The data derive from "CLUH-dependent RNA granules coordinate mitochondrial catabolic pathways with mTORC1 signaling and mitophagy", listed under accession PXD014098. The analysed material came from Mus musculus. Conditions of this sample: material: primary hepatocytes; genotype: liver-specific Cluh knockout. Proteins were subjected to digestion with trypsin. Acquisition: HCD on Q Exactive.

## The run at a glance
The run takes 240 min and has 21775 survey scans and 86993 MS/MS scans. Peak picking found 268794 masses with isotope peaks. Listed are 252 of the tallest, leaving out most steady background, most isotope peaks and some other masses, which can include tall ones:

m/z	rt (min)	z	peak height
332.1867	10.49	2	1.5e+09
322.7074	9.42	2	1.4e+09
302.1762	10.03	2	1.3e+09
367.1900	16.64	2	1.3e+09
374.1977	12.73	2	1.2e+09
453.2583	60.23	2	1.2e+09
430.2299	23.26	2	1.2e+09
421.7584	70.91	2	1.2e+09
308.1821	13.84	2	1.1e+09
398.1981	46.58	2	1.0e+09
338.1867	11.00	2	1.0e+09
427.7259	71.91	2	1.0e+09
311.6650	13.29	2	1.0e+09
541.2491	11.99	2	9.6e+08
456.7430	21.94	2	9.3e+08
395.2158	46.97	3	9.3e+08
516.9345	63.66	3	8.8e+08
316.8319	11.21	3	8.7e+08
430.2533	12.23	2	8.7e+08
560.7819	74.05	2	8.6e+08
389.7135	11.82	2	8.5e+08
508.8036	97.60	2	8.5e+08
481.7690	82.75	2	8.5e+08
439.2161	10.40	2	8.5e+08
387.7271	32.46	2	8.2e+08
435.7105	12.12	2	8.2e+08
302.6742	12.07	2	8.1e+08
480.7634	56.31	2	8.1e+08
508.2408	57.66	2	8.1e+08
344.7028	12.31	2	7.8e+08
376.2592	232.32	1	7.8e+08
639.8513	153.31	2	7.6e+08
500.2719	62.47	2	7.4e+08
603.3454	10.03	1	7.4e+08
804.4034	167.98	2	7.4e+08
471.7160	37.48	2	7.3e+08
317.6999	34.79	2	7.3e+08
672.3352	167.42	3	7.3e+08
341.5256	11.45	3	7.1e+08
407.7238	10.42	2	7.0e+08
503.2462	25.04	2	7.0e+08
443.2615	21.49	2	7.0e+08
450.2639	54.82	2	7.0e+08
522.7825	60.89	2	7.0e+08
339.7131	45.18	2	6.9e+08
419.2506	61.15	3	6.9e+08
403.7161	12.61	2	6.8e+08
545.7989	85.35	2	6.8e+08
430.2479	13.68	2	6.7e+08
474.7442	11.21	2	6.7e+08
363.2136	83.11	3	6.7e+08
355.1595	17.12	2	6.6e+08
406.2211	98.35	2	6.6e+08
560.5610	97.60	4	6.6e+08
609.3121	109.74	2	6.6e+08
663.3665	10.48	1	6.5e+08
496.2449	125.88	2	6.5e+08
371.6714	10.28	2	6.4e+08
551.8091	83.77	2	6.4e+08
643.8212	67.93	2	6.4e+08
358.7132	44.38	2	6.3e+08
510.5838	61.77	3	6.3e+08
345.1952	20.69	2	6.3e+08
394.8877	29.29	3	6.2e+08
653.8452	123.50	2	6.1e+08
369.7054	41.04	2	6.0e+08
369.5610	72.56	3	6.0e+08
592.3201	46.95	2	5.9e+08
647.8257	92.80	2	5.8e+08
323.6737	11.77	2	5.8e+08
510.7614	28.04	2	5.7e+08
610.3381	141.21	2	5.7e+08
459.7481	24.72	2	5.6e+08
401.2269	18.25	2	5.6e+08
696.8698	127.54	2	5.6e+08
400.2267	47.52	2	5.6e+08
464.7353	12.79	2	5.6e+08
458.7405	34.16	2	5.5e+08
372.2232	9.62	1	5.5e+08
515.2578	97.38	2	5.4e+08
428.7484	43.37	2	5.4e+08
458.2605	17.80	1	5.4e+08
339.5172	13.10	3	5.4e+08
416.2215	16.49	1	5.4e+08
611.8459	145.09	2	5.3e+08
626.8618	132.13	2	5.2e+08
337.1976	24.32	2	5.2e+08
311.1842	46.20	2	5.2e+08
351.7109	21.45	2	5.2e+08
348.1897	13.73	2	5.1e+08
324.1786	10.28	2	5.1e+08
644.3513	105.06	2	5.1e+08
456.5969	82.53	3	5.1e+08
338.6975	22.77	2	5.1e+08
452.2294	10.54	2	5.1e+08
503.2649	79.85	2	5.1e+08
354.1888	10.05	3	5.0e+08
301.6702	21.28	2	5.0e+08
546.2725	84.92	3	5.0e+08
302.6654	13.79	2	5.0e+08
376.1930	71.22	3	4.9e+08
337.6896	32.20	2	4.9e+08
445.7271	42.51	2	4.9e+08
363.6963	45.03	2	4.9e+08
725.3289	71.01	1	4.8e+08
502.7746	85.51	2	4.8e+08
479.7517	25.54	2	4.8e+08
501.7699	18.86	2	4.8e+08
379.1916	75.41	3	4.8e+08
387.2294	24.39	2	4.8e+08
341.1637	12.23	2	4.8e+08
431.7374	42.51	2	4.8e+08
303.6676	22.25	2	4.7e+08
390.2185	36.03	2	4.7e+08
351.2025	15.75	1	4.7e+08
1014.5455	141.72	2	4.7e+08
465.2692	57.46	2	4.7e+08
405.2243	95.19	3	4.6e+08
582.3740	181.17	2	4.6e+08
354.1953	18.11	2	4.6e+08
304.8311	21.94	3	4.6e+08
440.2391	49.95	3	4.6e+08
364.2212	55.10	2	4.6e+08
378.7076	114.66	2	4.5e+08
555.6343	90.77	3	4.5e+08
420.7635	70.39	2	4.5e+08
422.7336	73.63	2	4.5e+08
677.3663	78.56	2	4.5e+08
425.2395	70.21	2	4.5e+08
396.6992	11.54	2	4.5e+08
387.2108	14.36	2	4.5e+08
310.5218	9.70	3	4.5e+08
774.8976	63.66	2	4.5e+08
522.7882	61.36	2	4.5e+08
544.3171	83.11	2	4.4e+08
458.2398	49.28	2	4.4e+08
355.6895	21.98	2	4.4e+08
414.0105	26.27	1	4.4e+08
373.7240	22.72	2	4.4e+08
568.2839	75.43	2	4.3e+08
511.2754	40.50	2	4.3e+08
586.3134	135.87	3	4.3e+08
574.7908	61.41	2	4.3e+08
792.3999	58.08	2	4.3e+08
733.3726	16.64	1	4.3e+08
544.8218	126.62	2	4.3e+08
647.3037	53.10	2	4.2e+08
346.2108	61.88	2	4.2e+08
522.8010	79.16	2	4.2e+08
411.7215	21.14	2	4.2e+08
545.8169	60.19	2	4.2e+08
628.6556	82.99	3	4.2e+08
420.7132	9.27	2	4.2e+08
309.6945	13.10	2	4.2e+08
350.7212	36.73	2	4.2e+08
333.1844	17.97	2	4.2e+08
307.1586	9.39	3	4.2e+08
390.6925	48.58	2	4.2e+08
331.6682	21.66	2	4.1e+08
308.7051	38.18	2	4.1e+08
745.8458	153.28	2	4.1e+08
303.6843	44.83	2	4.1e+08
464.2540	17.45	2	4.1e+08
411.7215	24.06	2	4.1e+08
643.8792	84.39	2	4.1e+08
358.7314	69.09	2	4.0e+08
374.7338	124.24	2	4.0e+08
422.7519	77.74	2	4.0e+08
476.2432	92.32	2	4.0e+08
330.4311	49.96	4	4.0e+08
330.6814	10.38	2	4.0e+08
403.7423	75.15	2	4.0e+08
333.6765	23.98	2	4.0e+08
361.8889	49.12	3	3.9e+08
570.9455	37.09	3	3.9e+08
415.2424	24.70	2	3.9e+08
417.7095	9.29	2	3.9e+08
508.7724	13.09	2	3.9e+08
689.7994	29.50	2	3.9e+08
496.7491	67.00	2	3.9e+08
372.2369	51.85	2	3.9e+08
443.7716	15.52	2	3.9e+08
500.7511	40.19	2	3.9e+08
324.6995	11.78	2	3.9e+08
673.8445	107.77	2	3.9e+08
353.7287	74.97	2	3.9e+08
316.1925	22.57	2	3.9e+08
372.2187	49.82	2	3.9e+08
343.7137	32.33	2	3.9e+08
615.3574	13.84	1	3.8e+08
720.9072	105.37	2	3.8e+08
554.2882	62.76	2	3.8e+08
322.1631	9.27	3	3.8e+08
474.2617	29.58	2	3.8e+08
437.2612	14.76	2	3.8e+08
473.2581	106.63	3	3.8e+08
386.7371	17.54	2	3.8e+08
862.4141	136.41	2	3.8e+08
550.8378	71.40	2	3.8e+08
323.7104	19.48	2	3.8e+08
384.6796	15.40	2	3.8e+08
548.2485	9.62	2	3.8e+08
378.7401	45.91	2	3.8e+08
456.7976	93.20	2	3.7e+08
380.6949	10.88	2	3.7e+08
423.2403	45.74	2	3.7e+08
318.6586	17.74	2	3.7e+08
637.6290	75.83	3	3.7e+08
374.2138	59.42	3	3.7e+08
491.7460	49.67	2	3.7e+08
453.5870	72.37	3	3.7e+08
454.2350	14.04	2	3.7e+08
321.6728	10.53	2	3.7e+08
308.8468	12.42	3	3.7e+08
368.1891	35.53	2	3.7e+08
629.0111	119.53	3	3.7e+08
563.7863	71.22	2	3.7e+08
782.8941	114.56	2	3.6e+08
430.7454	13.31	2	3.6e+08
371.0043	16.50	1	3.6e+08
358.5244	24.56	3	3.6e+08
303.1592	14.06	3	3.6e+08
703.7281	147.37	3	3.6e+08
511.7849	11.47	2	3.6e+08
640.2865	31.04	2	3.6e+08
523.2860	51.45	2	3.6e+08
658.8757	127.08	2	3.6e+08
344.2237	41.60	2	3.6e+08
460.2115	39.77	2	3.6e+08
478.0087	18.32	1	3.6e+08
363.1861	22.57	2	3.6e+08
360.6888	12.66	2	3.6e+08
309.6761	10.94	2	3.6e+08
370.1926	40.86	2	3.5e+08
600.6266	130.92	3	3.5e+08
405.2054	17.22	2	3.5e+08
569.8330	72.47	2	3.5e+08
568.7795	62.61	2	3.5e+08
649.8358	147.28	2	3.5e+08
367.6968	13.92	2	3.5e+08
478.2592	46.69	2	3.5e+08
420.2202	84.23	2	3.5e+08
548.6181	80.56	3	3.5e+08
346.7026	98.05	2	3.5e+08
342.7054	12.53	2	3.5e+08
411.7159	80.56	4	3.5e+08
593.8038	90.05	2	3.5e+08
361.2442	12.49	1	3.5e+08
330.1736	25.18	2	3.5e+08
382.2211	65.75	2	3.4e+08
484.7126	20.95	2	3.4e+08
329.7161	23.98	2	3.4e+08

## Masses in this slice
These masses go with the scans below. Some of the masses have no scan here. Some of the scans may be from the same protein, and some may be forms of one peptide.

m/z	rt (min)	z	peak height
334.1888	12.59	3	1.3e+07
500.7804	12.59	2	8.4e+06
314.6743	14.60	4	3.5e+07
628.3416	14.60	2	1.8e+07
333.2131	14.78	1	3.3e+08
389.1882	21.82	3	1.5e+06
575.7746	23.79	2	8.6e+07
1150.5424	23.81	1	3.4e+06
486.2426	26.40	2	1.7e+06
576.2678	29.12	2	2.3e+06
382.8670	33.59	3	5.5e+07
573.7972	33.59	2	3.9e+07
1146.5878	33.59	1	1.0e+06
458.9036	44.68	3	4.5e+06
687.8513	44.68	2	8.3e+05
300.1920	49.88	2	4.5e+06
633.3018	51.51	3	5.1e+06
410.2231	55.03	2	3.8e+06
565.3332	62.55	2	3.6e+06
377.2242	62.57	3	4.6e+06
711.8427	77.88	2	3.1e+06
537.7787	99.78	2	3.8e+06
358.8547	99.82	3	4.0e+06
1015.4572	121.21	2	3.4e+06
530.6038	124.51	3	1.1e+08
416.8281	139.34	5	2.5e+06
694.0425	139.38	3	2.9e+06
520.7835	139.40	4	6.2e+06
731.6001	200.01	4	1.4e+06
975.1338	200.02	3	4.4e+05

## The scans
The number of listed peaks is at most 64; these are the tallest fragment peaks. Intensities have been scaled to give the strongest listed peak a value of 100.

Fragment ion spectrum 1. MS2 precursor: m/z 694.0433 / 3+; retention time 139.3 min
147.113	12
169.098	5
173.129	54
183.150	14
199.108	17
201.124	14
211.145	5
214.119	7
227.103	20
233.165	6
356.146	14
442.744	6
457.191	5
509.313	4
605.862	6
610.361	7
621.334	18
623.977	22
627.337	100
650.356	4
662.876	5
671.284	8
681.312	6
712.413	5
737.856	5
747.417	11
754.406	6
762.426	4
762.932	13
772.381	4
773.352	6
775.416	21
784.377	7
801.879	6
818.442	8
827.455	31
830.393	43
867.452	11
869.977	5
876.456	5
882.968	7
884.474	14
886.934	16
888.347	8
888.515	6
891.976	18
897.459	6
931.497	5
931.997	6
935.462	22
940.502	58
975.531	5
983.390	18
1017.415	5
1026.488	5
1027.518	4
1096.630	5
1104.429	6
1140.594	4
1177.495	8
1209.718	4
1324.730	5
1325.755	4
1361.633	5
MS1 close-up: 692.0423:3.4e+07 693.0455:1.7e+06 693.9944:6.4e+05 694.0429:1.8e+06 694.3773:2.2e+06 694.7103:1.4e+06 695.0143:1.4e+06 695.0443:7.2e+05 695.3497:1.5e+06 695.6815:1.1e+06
Call: SLPEETVDLIVHHTSFKK (very high, 99%)
Protein: Sulfotransferase 1A1 (Sult1a1, P52840)
Peaks accounted for: y1 147.113, y4 509.313, y5 610.361, y6 747.417, y7 884.474, y7++ 442.744, y9 1096.630, y10 1209.718, y11++ 662.876, y12++ 712.413, y13++ 762.932, y14++ 827.455, y15++ 891.976, y16++ 940.502, y16+++ 627.337, b2 201.124, y7-NH3 867.452, y14-H2O++ 818.442, y15-H2O++ 882.968, y16-H2O++ 931.497, y16-NH3++ 931.997, a2 173.129, int(PEE) 356.146, int(PEET) 457.191

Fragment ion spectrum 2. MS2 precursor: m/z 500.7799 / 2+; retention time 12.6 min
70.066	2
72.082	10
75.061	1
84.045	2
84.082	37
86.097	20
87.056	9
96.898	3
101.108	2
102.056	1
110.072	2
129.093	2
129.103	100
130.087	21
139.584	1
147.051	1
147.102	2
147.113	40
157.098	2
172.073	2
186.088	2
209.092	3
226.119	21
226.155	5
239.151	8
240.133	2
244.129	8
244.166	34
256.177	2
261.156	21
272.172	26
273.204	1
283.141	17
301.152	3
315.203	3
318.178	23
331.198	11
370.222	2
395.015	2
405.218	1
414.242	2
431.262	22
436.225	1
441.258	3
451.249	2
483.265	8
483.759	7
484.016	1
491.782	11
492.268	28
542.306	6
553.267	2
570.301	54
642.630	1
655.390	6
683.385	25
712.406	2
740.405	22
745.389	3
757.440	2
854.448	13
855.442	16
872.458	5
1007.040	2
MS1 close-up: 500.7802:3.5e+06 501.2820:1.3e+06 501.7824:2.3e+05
Call: VRNAEIGNK (very high, 99%)
Protein: Dolichyl-diphosphooligosaccharide--protein glycosyltransferase subunit STT3A (Stt3a, P46978)
Peaks accounted for: y1 147.113, y2 261.156, y3 318.178, y4 431.262, y7 745.389, y8++ 451.249, b2 256.177, b3 370.222, b4 441.258, b5 570.301, b6 683.385, b7 740.405, b8 854.448, y1-H2O 129.103, y1-NH3 130.087, y2-NH3 244.129, y3-NH3 301.152, b2-NH3 239.151, a5 542.306, a6 655.390, precursor-NH3++ 492.268, int(GN) 172.073, int(NA) 186.088, imm(V) 72.082, imm(E-H2O) 84.045, imm(K-NH3) 84.082, imm(L/I) 86.097, imm(N) 87.056, imm(K) 101.108, imm(E) 102.056

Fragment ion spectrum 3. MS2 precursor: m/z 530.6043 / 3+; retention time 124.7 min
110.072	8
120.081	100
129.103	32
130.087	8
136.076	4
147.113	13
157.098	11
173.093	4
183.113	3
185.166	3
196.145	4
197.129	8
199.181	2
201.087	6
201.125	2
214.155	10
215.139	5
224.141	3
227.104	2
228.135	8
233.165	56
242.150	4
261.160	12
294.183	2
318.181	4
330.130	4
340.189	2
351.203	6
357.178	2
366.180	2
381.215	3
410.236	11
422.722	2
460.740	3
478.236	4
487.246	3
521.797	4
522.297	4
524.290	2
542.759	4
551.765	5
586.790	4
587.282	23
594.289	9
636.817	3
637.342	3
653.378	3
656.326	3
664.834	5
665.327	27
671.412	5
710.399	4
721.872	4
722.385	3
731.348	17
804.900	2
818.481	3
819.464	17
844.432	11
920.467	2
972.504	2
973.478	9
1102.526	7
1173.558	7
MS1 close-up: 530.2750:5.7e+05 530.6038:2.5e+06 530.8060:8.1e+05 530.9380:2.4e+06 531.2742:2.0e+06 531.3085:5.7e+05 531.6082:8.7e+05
Call: none found

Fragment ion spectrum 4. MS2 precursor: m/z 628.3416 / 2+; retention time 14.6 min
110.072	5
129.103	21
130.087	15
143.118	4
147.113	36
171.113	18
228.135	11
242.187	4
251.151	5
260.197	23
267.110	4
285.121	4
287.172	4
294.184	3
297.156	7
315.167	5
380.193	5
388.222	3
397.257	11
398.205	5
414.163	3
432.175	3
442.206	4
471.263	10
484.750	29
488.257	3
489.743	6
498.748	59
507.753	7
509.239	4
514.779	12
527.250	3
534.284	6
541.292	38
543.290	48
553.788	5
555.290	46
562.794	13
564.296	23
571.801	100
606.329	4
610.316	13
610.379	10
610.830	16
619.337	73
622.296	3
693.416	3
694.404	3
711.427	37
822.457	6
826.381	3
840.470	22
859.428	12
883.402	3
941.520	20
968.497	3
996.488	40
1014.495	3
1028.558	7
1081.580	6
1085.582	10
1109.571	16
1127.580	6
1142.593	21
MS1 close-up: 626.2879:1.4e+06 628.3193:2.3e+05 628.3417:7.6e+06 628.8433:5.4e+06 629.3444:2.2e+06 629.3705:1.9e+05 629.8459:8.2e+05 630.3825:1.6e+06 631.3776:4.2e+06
Call: IGGSTETGRHIK (very high, 99%)
Protein: Dolichyl-diphosphooligosaccharide--protein glycosyltransferase subunit STT3A (Stt3a, P46978)
Peaks accounted for: y1 147.113, y2 260.197, y3 397.257, y5 610.379, y6 711.427, y7 840.470, y8 941.520, y8++ 471.263, y9 1028.558, y9++ 514.779, y10 1085.582, y10++ 543.290, y11 1142.593, y11++ 571.801, b2 171.113, b3 228.135, b4 315.167, b9 859.428, b10 996.488, b10++ 498.748, b11 1109.571, b11++ 555.290, y1-H2O 129.103, y1-NH3 130.087, y2-H2O 242.187, y6-H2O 693.416, y6-NH3 694.404, y7-H2O 822.457, y10-H2O++ 534.284, y11-H2O++ 562.794, b4-H2O 297.156, b5-H2O 398.205, b6-H2O 527.250, b10-H2O++ 489.743, a2 143.118, a4 287.172, a10 968.497, a11 1081.580, precursor-H2O++ 619.337, int(HI) 251.151, imm(H) 110.072

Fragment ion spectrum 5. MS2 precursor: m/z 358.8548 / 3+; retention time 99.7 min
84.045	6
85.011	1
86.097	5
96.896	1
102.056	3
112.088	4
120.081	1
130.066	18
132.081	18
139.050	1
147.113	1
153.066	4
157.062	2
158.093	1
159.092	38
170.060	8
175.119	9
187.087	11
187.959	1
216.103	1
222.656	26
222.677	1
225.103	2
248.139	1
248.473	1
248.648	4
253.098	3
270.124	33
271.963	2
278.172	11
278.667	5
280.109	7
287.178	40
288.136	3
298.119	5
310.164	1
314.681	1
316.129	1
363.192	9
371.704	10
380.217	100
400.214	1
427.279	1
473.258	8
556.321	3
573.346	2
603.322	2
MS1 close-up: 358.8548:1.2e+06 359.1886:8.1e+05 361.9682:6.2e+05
Call: EWWELRR (very high, 98%)
Protein: Sulfotransferase 1A1 (Sult1a1, P52840)
Peaks accounted for: y1 175.119, y3++ 222.656, y4 573.346, y4++ 287.178, y5++ 380.217, y6++ 473.258, b2 316.129, y1-NH3 158.093, y3-NH3 427.279, y4-NH3 556.321, y4-H2O++ 278.172, y4-NH3++ 278.667, y5-NH3++ 371.704, b2-H2O 298.119, a1 102.056, a2 288.136, imm(E-H2O) 84.045, imm(L/I) 86.097, imm(R-NH3) 112.088, imm(W) 159.092

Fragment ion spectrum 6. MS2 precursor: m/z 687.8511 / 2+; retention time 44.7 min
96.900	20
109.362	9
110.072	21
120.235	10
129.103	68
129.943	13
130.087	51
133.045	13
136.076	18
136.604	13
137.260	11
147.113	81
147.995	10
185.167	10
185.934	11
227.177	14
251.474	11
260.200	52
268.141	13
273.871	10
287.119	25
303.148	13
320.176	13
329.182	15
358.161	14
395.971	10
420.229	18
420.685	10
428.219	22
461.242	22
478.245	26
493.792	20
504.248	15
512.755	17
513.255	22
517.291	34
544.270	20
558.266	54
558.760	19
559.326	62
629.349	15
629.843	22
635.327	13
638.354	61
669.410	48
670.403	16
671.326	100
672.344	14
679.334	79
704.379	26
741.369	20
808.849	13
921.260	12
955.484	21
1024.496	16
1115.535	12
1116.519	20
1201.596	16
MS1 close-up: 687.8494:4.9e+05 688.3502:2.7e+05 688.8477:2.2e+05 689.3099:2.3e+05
Call: YRHVDGNLC[Carbamidomethyl]IK (very high, 98%)
Protein: Signal recognition particle 9 kDa protein (Srp9, P49962)
Peaks accounted for: y1 147.113, y2 260.200, y3 420.229, y6 704.379, b2 320.176, b5 671.326, b8 955.484, b8++ 478.245, b9 1115.535, b9++ 558.266, y1-H2O 129.103, y1-NH3 130.087, b2-NH3 303.148, precursor-NH3++ 679.334, imm(H) 110.072, imm(C(cam)) 133.045, imm(Y) 136.076

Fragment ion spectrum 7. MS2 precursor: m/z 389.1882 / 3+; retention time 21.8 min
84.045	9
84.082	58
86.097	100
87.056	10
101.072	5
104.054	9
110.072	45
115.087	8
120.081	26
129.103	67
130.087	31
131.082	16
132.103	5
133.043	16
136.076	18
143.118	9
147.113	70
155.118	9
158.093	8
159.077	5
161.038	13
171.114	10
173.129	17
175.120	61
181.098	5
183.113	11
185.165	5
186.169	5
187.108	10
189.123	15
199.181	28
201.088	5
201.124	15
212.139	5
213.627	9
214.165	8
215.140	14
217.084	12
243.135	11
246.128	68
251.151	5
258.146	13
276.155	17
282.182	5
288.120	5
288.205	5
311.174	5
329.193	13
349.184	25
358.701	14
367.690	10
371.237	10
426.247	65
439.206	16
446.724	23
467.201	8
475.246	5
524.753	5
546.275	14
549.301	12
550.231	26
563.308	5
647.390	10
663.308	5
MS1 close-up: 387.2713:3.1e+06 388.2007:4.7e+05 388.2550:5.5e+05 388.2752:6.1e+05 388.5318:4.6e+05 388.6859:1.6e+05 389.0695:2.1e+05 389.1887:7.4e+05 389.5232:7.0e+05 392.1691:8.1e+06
Call: C[Carbamidomethyl]ISANGHPPGR (very high, 99%)
Protein: Cd155 (Pvr, Q91WP1)
Peaks accounted for: y1 175.120, y3 329.193, y4 426.247, y4++ 213.627, y5 563.308, y7++ 367.690, y9++ 446.724, y1-NH3 158.093, y5-NH3 546.275, a1 133.043, a2 246.128, imm(L/I) 86.097, imm(N) 87.056, imm(H) 110.072

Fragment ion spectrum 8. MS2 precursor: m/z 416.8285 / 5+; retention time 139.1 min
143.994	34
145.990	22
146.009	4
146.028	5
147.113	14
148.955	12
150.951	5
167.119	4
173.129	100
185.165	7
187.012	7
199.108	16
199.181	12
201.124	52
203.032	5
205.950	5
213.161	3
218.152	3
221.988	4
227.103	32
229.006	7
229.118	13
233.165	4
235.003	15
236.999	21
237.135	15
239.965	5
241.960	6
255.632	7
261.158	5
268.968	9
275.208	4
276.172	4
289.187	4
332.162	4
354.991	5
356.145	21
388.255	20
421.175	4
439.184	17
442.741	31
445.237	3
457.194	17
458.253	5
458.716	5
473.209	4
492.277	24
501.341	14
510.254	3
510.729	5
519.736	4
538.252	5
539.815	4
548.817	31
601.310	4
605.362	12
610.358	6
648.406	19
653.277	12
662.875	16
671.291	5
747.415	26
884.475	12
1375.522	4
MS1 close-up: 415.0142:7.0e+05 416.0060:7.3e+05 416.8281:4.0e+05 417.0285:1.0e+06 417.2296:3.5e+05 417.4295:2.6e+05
The same neutral mass as scan 1, at another charge and at about the same time. The peaks in common include that scan's b2, y1, y5, y6, y7, y7++ and y11++.
Call: SLPEETVDLIVHHTSFKK (very high, 99%)
Protein: Sulfotransferase 1A1 (Sult1a1, P52840)
Peaks accounted for: y1 147.113, y2 275.208, y5 610.358, y6 747.415, y7 884.475, y7++ 442.741, y8++ 492.277, y9++ 548.817, y10++ 605.362, y11++ 662.875, b2 201.124, y9-H2O++ 539.815, b5-H2O 538.252, a2 173.129, int(IV-CO) 185.165, int(PE-CO) 199.108, int(IV) 213.161, int(PE) 227.103, int(DL) 229.118, int(VH) 237.135, int(FK) 276.172, int(PEE) 356.145, int(PEET) 457.194, int(PEETVD) 671.291

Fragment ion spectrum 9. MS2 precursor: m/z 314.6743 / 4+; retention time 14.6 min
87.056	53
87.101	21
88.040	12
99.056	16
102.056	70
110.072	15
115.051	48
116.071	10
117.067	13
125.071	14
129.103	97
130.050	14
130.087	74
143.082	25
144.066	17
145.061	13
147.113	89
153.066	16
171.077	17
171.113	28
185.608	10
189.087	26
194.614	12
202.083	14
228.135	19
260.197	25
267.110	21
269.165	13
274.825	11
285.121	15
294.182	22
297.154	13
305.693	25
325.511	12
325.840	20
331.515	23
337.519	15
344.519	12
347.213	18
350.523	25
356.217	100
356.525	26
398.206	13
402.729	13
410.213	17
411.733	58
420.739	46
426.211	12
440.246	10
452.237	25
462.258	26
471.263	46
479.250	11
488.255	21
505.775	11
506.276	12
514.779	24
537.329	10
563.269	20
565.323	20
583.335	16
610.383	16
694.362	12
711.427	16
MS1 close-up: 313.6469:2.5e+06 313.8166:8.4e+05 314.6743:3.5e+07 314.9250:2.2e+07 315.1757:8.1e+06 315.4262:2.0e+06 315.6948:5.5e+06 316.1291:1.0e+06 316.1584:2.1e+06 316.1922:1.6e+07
The same neutral mass as scan 4, at another charge and at about the same time. Shared peaks include scan 4's b2, b3, y1, y2, y5, y6, y8++ and y9++.
Call: IGGSTETGRHIK (very high, 99%)
Protein: Dolichyl-diphosphooligosaccharide--protein glycosyltransferase subunit STT3A (Stt3a, P46978)
Peaks accounted for: y1 147.113, y2 260.197, y5 610.383, y5++ 305.693, y6 711.427, y6++ 356.217, y7++ 420.739, y8++ 471.263, y9++ 514.779, b2 171.113, b3 228.135, y1-H2O 129.103, y1-NH3 130.087, y6-H2O++ 347.213, y7-H2O++ 411.733, y8-H2O++ 462.258, y9-H2O++ 505.775, b4-H2O 297.154, b5-H2O 398.206, int(GG-CO) 87.056, int(GG) 115.051, int(GS-CO) 117.067, int(GS) 145.061, int(ST-H2O) 171.077, int(ST) 189.087, int(GGS) 202.083, int(TGRH) 452.237, imm(E) 102.056, imm(H) 110.072, y9-H2O++ 13C 506.276

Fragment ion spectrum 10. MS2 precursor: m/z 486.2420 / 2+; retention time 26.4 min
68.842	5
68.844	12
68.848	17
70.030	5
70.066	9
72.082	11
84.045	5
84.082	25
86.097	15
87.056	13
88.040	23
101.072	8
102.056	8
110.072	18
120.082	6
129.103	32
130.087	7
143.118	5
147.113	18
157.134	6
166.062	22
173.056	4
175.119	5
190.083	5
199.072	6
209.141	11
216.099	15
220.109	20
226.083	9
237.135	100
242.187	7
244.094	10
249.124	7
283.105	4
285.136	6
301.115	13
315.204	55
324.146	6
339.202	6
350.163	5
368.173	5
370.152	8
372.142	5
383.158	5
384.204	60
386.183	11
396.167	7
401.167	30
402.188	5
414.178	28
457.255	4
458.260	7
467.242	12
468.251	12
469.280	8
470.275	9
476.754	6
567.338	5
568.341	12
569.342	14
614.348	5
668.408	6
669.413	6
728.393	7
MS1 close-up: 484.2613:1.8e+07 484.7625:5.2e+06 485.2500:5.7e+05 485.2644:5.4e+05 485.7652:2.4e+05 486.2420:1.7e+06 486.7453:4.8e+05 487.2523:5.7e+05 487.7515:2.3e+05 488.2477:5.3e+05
Call: NENDAIPAK (very high, 98%)
Protein: Afadin (Afdn, Q9QZQ1)
Peaks accounted for: y1 147.113, y3 315.204, y6 614.348, y7 728.393, b2 244.094, y1-H2O 129.103, y1-NH3 130.087, b2-H2O 226.083, a1 87.056, a2 216.099, imm(P) 70.066, imm(E-H2O) 84.045, imm(K-NH3) 84.082, imm(L/I) 86.097, imm(D) 88.040, imm(E) 102.056

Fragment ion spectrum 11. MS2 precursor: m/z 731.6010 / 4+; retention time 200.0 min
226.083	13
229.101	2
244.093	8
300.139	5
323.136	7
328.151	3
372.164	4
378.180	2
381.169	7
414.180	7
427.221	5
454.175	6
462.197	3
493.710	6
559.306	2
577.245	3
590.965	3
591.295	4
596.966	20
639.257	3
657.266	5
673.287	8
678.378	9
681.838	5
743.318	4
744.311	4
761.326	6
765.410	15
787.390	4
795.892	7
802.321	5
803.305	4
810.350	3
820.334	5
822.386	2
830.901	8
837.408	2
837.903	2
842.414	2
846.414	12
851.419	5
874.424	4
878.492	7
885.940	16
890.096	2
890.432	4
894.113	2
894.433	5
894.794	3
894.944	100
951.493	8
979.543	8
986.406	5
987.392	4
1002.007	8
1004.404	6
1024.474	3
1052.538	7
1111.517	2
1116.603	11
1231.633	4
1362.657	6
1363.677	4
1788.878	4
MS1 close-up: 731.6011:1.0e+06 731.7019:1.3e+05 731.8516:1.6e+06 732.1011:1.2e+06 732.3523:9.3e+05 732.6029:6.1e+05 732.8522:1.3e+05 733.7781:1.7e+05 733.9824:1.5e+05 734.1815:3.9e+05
Call: ENPMANYTTIPTEVMDHTISPFMRK (very high, 99%)
Protein: a variant or close relative of Sulfotransferase 1A1 (Sult1a1, P52840)
Peaks accounted for: y5 678.378, y6 765.410, y7 878.492, y8 979.543, y9 1116.603, y10 1231.633, y11 1362.657, y11++ 681.838, y13++ 795.892, y14++ 846.414, y15 1788.878, y15++ 894.944, y15+++ 596.966, y16++ 951.493, y17++ 1002.007, y18++ 1052.538, y23+++ 894.113, b2 244.093, b6 657.266, b7 820.334, y13-NH3++ 787.390, y14-H2O++ 837.408, y14-NH3++ 837.903, y15-H2O++ 885.940, b2-H2O 226.083, b3-H2O 323.136, b4-H2O 454.175, b6-H2O 639.257, b7-H2O 802.321, b7-NH3 803.305, b9-H2O 1004.404, int(PM) 229.101, int(PMA) 300.139, int(PTE) 328.151, int(NPMA) 414.180, int(PTEV) 427.221, int(PMANY) 577.245, int(PTEVMD) 673.287

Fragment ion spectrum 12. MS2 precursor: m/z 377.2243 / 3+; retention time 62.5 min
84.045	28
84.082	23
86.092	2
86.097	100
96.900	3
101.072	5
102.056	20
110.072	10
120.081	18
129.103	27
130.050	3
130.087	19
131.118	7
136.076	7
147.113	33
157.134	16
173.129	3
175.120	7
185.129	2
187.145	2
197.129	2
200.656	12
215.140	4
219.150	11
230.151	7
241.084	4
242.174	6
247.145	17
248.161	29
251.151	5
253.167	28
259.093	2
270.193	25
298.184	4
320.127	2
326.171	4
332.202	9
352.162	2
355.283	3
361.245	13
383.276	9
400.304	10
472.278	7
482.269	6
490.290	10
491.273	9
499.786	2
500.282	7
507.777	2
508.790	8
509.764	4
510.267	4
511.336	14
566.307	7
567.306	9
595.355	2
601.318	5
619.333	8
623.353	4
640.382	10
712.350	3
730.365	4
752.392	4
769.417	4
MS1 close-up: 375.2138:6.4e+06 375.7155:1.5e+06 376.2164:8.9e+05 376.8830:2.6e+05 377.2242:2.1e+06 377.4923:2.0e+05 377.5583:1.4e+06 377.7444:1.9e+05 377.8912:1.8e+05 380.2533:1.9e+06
Call: LRLQEEITK (very high, 99%)
Protein: Ubiquitin carboxyl-terminal hydrolase 14 (Usp14, Q9JMA1)
Peaks accounted for: y1 147.113, y2 248.161, y3 361.245, y4 490.290, y5 619.333, y8++ 508.790, b2 270.193, b3 383.276, b4 511.336, b5 640.382, b6 769.417, y1-H2O 129.103, y1-NH3 130.087, y2-H2O 230.151, y4-H2O 472.278, y5-H2O 601.318, y6-NH3 730.365, y8-H2O++ 499.786, y8-NH3++ 500.282, b2-NH3 253.167, b5-NH3 623.353, b6-NH3 752.392, a3 355.283, int(IT-CO) 187.145, int(IT-H2O) 197.129, int(IT) 215.140, int(EE-H2O) 241.084, int(EE) 259.093, imm(E-H2O) 84.045, imm(K-NH3) 84.082, imm(L/I) 86.097, imm(Q) 101.072, imm(E) 102.056

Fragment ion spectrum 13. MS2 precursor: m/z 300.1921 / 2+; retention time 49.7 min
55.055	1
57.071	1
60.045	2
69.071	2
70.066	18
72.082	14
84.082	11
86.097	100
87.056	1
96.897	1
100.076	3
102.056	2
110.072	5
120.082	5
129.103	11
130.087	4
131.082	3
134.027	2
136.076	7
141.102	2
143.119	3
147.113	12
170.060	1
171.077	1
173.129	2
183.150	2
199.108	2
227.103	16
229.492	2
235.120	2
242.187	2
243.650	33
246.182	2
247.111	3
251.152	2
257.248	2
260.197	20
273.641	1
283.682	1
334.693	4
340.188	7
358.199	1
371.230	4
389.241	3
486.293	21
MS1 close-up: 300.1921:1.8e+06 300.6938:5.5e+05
Call: unknown

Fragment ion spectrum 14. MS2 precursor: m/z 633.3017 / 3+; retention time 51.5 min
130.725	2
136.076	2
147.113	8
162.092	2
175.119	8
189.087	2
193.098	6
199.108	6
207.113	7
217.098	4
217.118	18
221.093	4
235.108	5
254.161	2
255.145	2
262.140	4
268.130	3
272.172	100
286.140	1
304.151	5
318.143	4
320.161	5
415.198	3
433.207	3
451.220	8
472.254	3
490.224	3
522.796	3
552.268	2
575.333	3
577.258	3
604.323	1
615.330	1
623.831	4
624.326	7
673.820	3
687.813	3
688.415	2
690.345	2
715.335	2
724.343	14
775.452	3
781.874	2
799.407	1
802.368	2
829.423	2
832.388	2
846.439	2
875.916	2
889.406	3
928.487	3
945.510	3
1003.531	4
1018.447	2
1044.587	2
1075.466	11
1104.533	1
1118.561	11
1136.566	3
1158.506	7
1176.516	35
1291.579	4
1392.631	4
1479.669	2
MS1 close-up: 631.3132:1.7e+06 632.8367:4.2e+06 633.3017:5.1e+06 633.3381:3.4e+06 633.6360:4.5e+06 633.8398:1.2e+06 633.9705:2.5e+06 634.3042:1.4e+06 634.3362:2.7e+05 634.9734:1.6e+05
Call: no reliable match
A peptide near this m/z would explain some peaks: GYVVRISGGNDK, charge 2, m/z 632.84; its peaks: y1 147.113, b2 221.093, y2 262.140, b3 320.161, y4 433.207, y5 490.224, b5 575.333, y6 577.258, b6 688.415, y7 690.345, b7 775.452, y8 846.439, y9 945.510, b10 1003.531, y10 1044.587, b11 1118.561

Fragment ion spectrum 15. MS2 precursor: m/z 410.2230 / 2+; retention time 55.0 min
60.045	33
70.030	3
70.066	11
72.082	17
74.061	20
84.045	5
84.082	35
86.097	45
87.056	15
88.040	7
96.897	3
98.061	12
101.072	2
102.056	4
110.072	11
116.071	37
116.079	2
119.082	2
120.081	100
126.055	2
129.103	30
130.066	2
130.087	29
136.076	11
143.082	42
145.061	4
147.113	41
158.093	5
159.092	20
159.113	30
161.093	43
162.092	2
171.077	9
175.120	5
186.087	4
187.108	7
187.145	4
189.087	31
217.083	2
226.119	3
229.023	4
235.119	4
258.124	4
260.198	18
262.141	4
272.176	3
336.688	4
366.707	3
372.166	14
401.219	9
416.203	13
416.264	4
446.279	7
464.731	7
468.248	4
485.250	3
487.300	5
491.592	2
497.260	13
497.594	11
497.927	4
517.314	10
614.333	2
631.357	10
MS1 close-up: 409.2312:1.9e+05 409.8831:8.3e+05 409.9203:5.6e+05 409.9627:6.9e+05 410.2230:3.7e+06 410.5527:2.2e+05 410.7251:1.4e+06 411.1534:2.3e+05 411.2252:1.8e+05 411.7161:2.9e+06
Call: STNAWLK (very high, 99%)
Protein: Cd155 (Pvr, Q91WP1)
Peaks accounted for: y1 147.113, y2 260.198, y3 446.279, y4 517.314, y5 631.357, y6++ 366.707, b2 189.087, y1-H2O 129.103, y1-NH3 130.087, y5-NH3 614.333, b2-H2O 171.077, a1 60.045, a2 161.093, precursor-H2O++ 401.219, int(NAW) 372.166, int(NAWL) 485.250, imm(T) 74.061, imm(K-NH3) 84.082, imm(L/I) 86.097, imm(N) 87.056, imm(W) 159.092

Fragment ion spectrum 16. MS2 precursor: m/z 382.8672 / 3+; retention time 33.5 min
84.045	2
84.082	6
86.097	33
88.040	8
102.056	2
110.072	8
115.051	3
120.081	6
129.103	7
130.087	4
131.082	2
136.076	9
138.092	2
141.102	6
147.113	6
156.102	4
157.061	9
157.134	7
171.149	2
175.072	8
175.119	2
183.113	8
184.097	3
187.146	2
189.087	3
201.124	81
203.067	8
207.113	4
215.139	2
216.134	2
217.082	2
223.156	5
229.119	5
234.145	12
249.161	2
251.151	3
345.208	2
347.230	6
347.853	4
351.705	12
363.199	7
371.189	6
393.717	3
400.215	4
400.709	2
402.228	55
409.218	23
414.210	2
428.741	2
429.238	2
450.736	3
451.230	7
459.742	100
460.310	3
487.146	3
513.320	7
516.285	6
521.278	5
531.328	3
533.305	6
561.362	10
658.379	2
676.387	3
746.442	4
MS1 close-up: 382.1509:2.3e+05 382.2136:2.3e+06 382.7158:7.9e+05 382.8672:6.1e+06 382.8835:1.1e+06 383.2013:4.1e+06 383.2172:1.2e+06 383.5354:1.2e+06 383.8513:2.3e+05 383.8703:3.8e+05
Call: DLDNRGLSRT (very high, 99%)
Protein: Dolichyl-diphosphooligosaccharide--protein glycosyltransferase subunit STT3A (Stt3a, P46978)
Peaks accounted for: y3 363.199, y5 533.305, y6++ 345.208, y7++ 402.228, y8++ 459.742, y9++ 516.285, b2 229.119, y1-H2O 102.056, y7-NH3++ 393.717, y8-H2O++ 450.736, y8-NH3++ 451.230, a1 88.040, a2 201.124, imm(L/I) 86.097

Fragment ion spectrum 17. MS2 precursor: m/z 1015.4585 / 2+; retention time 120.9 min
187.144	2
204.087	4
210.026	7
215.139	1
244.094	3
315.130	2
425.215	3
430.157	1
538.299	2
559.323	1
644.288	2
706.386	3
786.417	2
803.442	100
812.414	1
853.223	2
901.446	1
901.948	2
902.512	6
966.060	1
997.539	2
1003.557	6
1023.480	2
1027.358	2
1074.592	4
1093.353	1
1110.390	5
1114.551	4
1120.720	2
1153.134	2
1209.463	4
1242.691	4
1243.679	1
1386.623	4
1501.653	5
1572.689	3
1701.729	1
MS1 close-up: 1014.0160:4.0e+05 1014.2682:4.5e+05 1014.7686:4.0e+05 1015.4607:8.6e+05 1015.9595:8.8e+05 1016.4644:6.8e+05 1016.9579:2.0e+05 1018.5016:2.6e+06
Call: unknown

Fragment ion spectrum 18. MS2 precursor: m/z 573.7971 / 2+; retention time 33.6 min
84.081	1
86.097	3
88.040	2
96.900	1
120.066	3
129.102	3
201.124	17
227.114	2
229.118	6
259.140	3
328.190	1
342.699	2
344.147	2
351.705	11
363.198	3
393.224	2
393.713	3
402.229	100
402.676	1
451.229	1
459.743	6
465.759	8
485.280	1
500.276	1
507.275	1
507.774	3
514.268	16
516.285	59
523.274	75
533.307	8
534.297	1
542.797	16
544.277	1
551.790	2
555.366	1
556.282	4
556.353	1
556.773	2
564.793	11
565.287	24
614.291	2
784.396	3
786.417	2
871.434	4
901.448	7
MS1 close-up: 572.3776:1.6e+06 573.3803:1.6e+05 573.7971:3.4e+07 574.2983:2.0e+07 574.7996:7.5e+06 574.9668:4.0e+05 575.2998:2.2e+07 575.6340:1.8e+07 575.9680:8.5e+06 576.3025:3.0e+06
Same neutral mass as scan 16, at another charge and at about the same time. The peaks in common include scan 16's b2, y3, y5, y7++, y8++ and y9++.
Call: DLDNRGLSRT (very high, 99%)
Protein: Dolichyl-diphosphooligosaccharide--protein glycosyltransferase subunit STT3A (Stt3a, P46978)
Peaks accounted for: y1 120.066, y3 363.198, y5 533.307, y7++ 402.229, y8++ 459.743, y9++ 516.285, b2 229.118, b3 344.147, b5 614.291, b7 784.396, b8 871.434, b9++ 514.268, y2-NH3 259.140, y7-NH3 786.417, y7-H2O++ 393.224, y7-NH3++ 393.713, y8-NH3 901.448, y8-NH3++ 451.229, y9-H2O++ 507.275, y9-NH3++ 507.774, a1 88.040, a2 201.124, precursor-H2O++ 564.793, precursor-NH3++ 565.287, imm(L/I) 86.097

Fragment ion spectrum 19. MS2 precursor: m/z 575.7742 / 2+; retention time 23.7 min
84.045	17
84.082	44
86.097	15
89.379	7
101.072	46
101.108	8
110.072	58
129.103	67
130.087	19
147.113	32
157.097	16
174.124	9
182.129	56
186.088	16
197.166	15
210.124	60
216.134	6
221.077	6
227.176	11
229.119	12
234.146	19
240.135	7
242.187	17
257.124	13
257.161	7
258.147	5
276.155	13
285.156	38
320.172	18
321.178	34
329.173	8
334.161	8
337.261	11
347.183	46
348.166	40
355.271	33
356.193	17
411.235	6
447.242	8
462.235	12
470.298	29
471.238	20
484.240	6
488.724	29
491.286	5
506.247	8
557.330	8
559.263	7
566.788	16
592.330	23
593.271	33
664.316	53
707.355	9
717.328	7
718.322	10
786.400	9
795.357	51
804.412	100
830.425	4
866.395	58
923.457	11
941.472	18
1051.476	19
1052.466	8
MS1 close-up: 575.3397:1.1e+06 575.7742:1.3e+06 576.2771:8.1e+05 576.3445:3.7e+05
Call: VGQAMASTEEK (very high, 99%)
Protein: Dolichyl-diphosphooligosaccharide--protein glycosyltransferase subunit STT3A (Stt3a, P46978)
Peaks accounted for: y1 147.113, y2 276.155, y4 506.247, y6 664.316, y7 795.357, y8 866.395, y10 1051.476, b2 157.097, b3 285.156, b4 356.193, y1-NH3 130.087, y2-H2O 258.147, y9-H2O++ 488.724, a2 129.103, a3 257.161, int(GQA) 257.124, imm(E-H2O) 84.045, imm(K-NH3) 84.082, imm(Q) 101.072, imm(K) 101.108

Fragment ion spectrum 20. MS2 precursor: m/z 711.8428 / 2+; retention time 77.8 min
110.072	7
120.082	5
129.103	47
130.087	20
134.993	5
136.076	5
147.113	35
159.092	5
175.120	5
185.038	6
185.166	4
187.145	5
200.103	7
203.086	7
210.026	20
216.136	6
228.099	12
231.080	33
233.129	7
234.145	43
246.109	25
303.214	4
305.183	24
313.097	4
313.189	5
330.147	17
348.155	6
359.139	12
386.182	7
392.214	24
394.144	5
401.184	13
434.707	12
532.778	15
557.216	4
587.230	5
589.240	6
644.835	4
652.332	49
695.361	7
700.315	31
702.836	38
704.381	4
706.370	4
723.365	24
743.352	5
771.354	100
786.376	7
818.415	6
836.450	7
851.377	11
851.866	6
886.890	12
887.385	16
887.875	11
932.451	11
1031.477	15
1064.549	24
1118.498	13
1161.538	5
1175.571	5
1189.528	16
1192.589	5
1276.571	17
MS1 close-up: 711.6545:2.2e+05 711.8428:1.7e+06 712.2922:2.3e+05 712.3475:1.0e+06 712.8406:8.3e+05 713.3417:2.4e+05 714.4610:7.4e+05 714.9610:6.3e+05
Call: no peptide assigned

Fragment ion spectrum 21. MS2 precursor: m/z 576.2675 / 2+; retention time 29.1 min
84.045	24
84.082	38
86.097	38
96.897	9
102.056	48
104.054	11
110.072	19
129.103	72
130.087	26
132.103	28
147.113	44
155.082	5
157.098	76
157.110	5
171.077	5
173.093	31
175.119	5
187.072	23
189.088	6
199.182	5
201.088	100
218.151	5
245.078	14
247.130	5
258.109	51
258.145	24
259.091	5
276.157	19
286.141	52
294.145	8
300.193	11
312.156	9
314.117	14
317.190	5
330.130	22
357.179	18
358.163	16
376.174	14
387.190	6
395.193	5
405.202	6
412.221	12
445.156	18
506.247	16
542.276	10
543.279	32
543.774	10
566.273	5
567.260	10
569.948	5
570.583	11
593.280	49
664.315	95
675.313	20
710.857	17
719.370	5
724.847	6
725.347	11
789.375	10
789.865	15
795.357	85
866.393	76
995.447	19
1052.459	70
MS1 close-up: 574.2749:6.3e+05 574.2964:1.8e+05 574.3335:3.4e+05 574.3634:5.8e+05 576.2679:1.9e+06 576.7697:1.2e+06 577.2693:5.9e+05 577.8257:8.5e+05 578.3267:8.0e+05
Relative to scan 19, this peptide measures about 0.99 Da heavier. Shared peaks include scan 19's b2, y1, y2, y4, y6, y7 and y8. Moved by the same mass: that scan's b3 to 286.141, b4 to 357.179, y10 to 1052.459.
Call: VGQ[Deamidated]AMASTEEK (very high, 99%)
Protein: Dolichyl-diphosphooligosaccharide--protein glycosyltransferase subunit STT3A (Stt3a, P46978)
Peaks accounted for: y1 147.113, y2 276.157, y3 405.202, y4 506.247, y5 593.280, y6 664.315, y7 795.357, y8 866.393, y9 995.447, y10 1052.459, b2 157.098, b3 286.141, b4 357.179, y1-NH3 130.087, y3-H2O 387.190, a2 129.103, a3 258.145, precursor-H2O++ 567.260, int(ST-H2O) 171.077, int(Q[Deamidated]A-CO) 173.093, int(GQ[Deamidated]) 187.072, int(ST) 189.088, int(Q[Deamidated]A) 201.088, int(GQ[Deamidated]A) 258.109, int(EE) 259.091, imm(E-H2O) 84.045, imm(K-NH3) 84.082, imm(E) 102.056, imm(M) 104.054

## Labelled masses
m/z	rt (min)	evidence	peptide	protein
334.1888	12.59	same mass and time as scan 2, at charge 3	VRNAEIGNK	Stt3a
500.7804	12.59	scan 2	VRNAEIGNK	Stt3a
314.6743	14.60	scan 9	IGGSTETGRHIK	Stt3a
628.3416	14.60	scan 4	IGGSTETGRHIK	Stt3a
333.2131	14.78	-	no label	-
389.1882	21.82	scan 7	C[Carbamidomethyl]ISANGHPPGR	Pvr
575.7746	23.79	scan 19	VGQAMASTEEK	Stt3a
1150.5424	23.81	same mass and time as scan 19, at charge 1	VGQAMASTEEK	Stt3a
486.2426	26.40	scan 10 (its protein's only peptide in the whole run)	NENDAIPAK	Afdn (rests on one peptide)
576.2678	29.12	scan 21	VGQ[Deamidated]AMASTEEK	Stt3a
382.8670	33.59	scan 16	DLDNRGLSRT	Stt3a
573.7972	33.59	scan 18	DLDNRGLSRT	Stt3a
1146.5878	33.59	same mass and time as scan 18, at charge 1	DLDNRGLSRT	Stt3a
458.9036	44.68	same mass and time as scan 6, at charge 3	YRHVDGNLC[Carbamidomethyl]IK	Srp9
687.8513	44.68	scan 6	YRHVDGNLC[Carbamidomethyl]IK	Srp9
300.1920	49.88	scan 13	no label	-
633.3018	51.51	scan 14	no label	-
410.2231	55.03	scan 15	STNAWLK	Pvr
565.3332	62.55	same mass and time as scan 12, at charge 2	LRLQEEITK	Usp14
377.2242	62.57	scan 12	LRLQEEITK	Usp14
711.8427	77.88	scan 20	no label	-
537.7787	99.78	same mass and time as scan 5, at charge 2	EWWELRR	Sult1a1
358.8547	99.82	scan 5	EWWELRR	Sult1a1
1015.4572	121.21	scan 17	no label	-
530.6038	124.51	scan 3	no label	-
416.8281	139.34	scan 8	SLPEETVDLIVHHTSFKK	Sult1a1
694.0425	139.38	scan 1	SLPEETVDLIVHHTSFKK	Sult1a1
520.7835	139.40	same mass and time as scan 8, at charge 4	SLPEETVDLIVHHTSFKK	Sult1a1
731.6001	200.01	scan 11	ENPMANYTTIPTEVMDHTISPFMRK	a variant or close relative of Sult1a1
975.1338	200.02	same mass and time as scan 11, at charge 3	ENPMANYTTIPTEVMDHTISPFMRK	a variant or close relative of Sult1a1

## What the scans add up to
- Scans 1, 5, 8 and 11: 3 peptides of Sulfotransferase 1A1 (Sult1a1, P52840) or of its close relatives.
- Scans 2, 4, 9, 16, 18, 19 and 21: 4 peptides of Dolichyl-diphosphooligosaccharide--protein glycosyltransferase subunit STT3A (Stt3a, P46978). These scans cover residues 555-565, 602-613, 663-671 and 696-705 of its 705 residues.
- Scans 7 and 15: 2 peptides of Cd155 (Pvr, Q91WP1). These scans cover residues 134-140 and 166-176 of its 408 residues.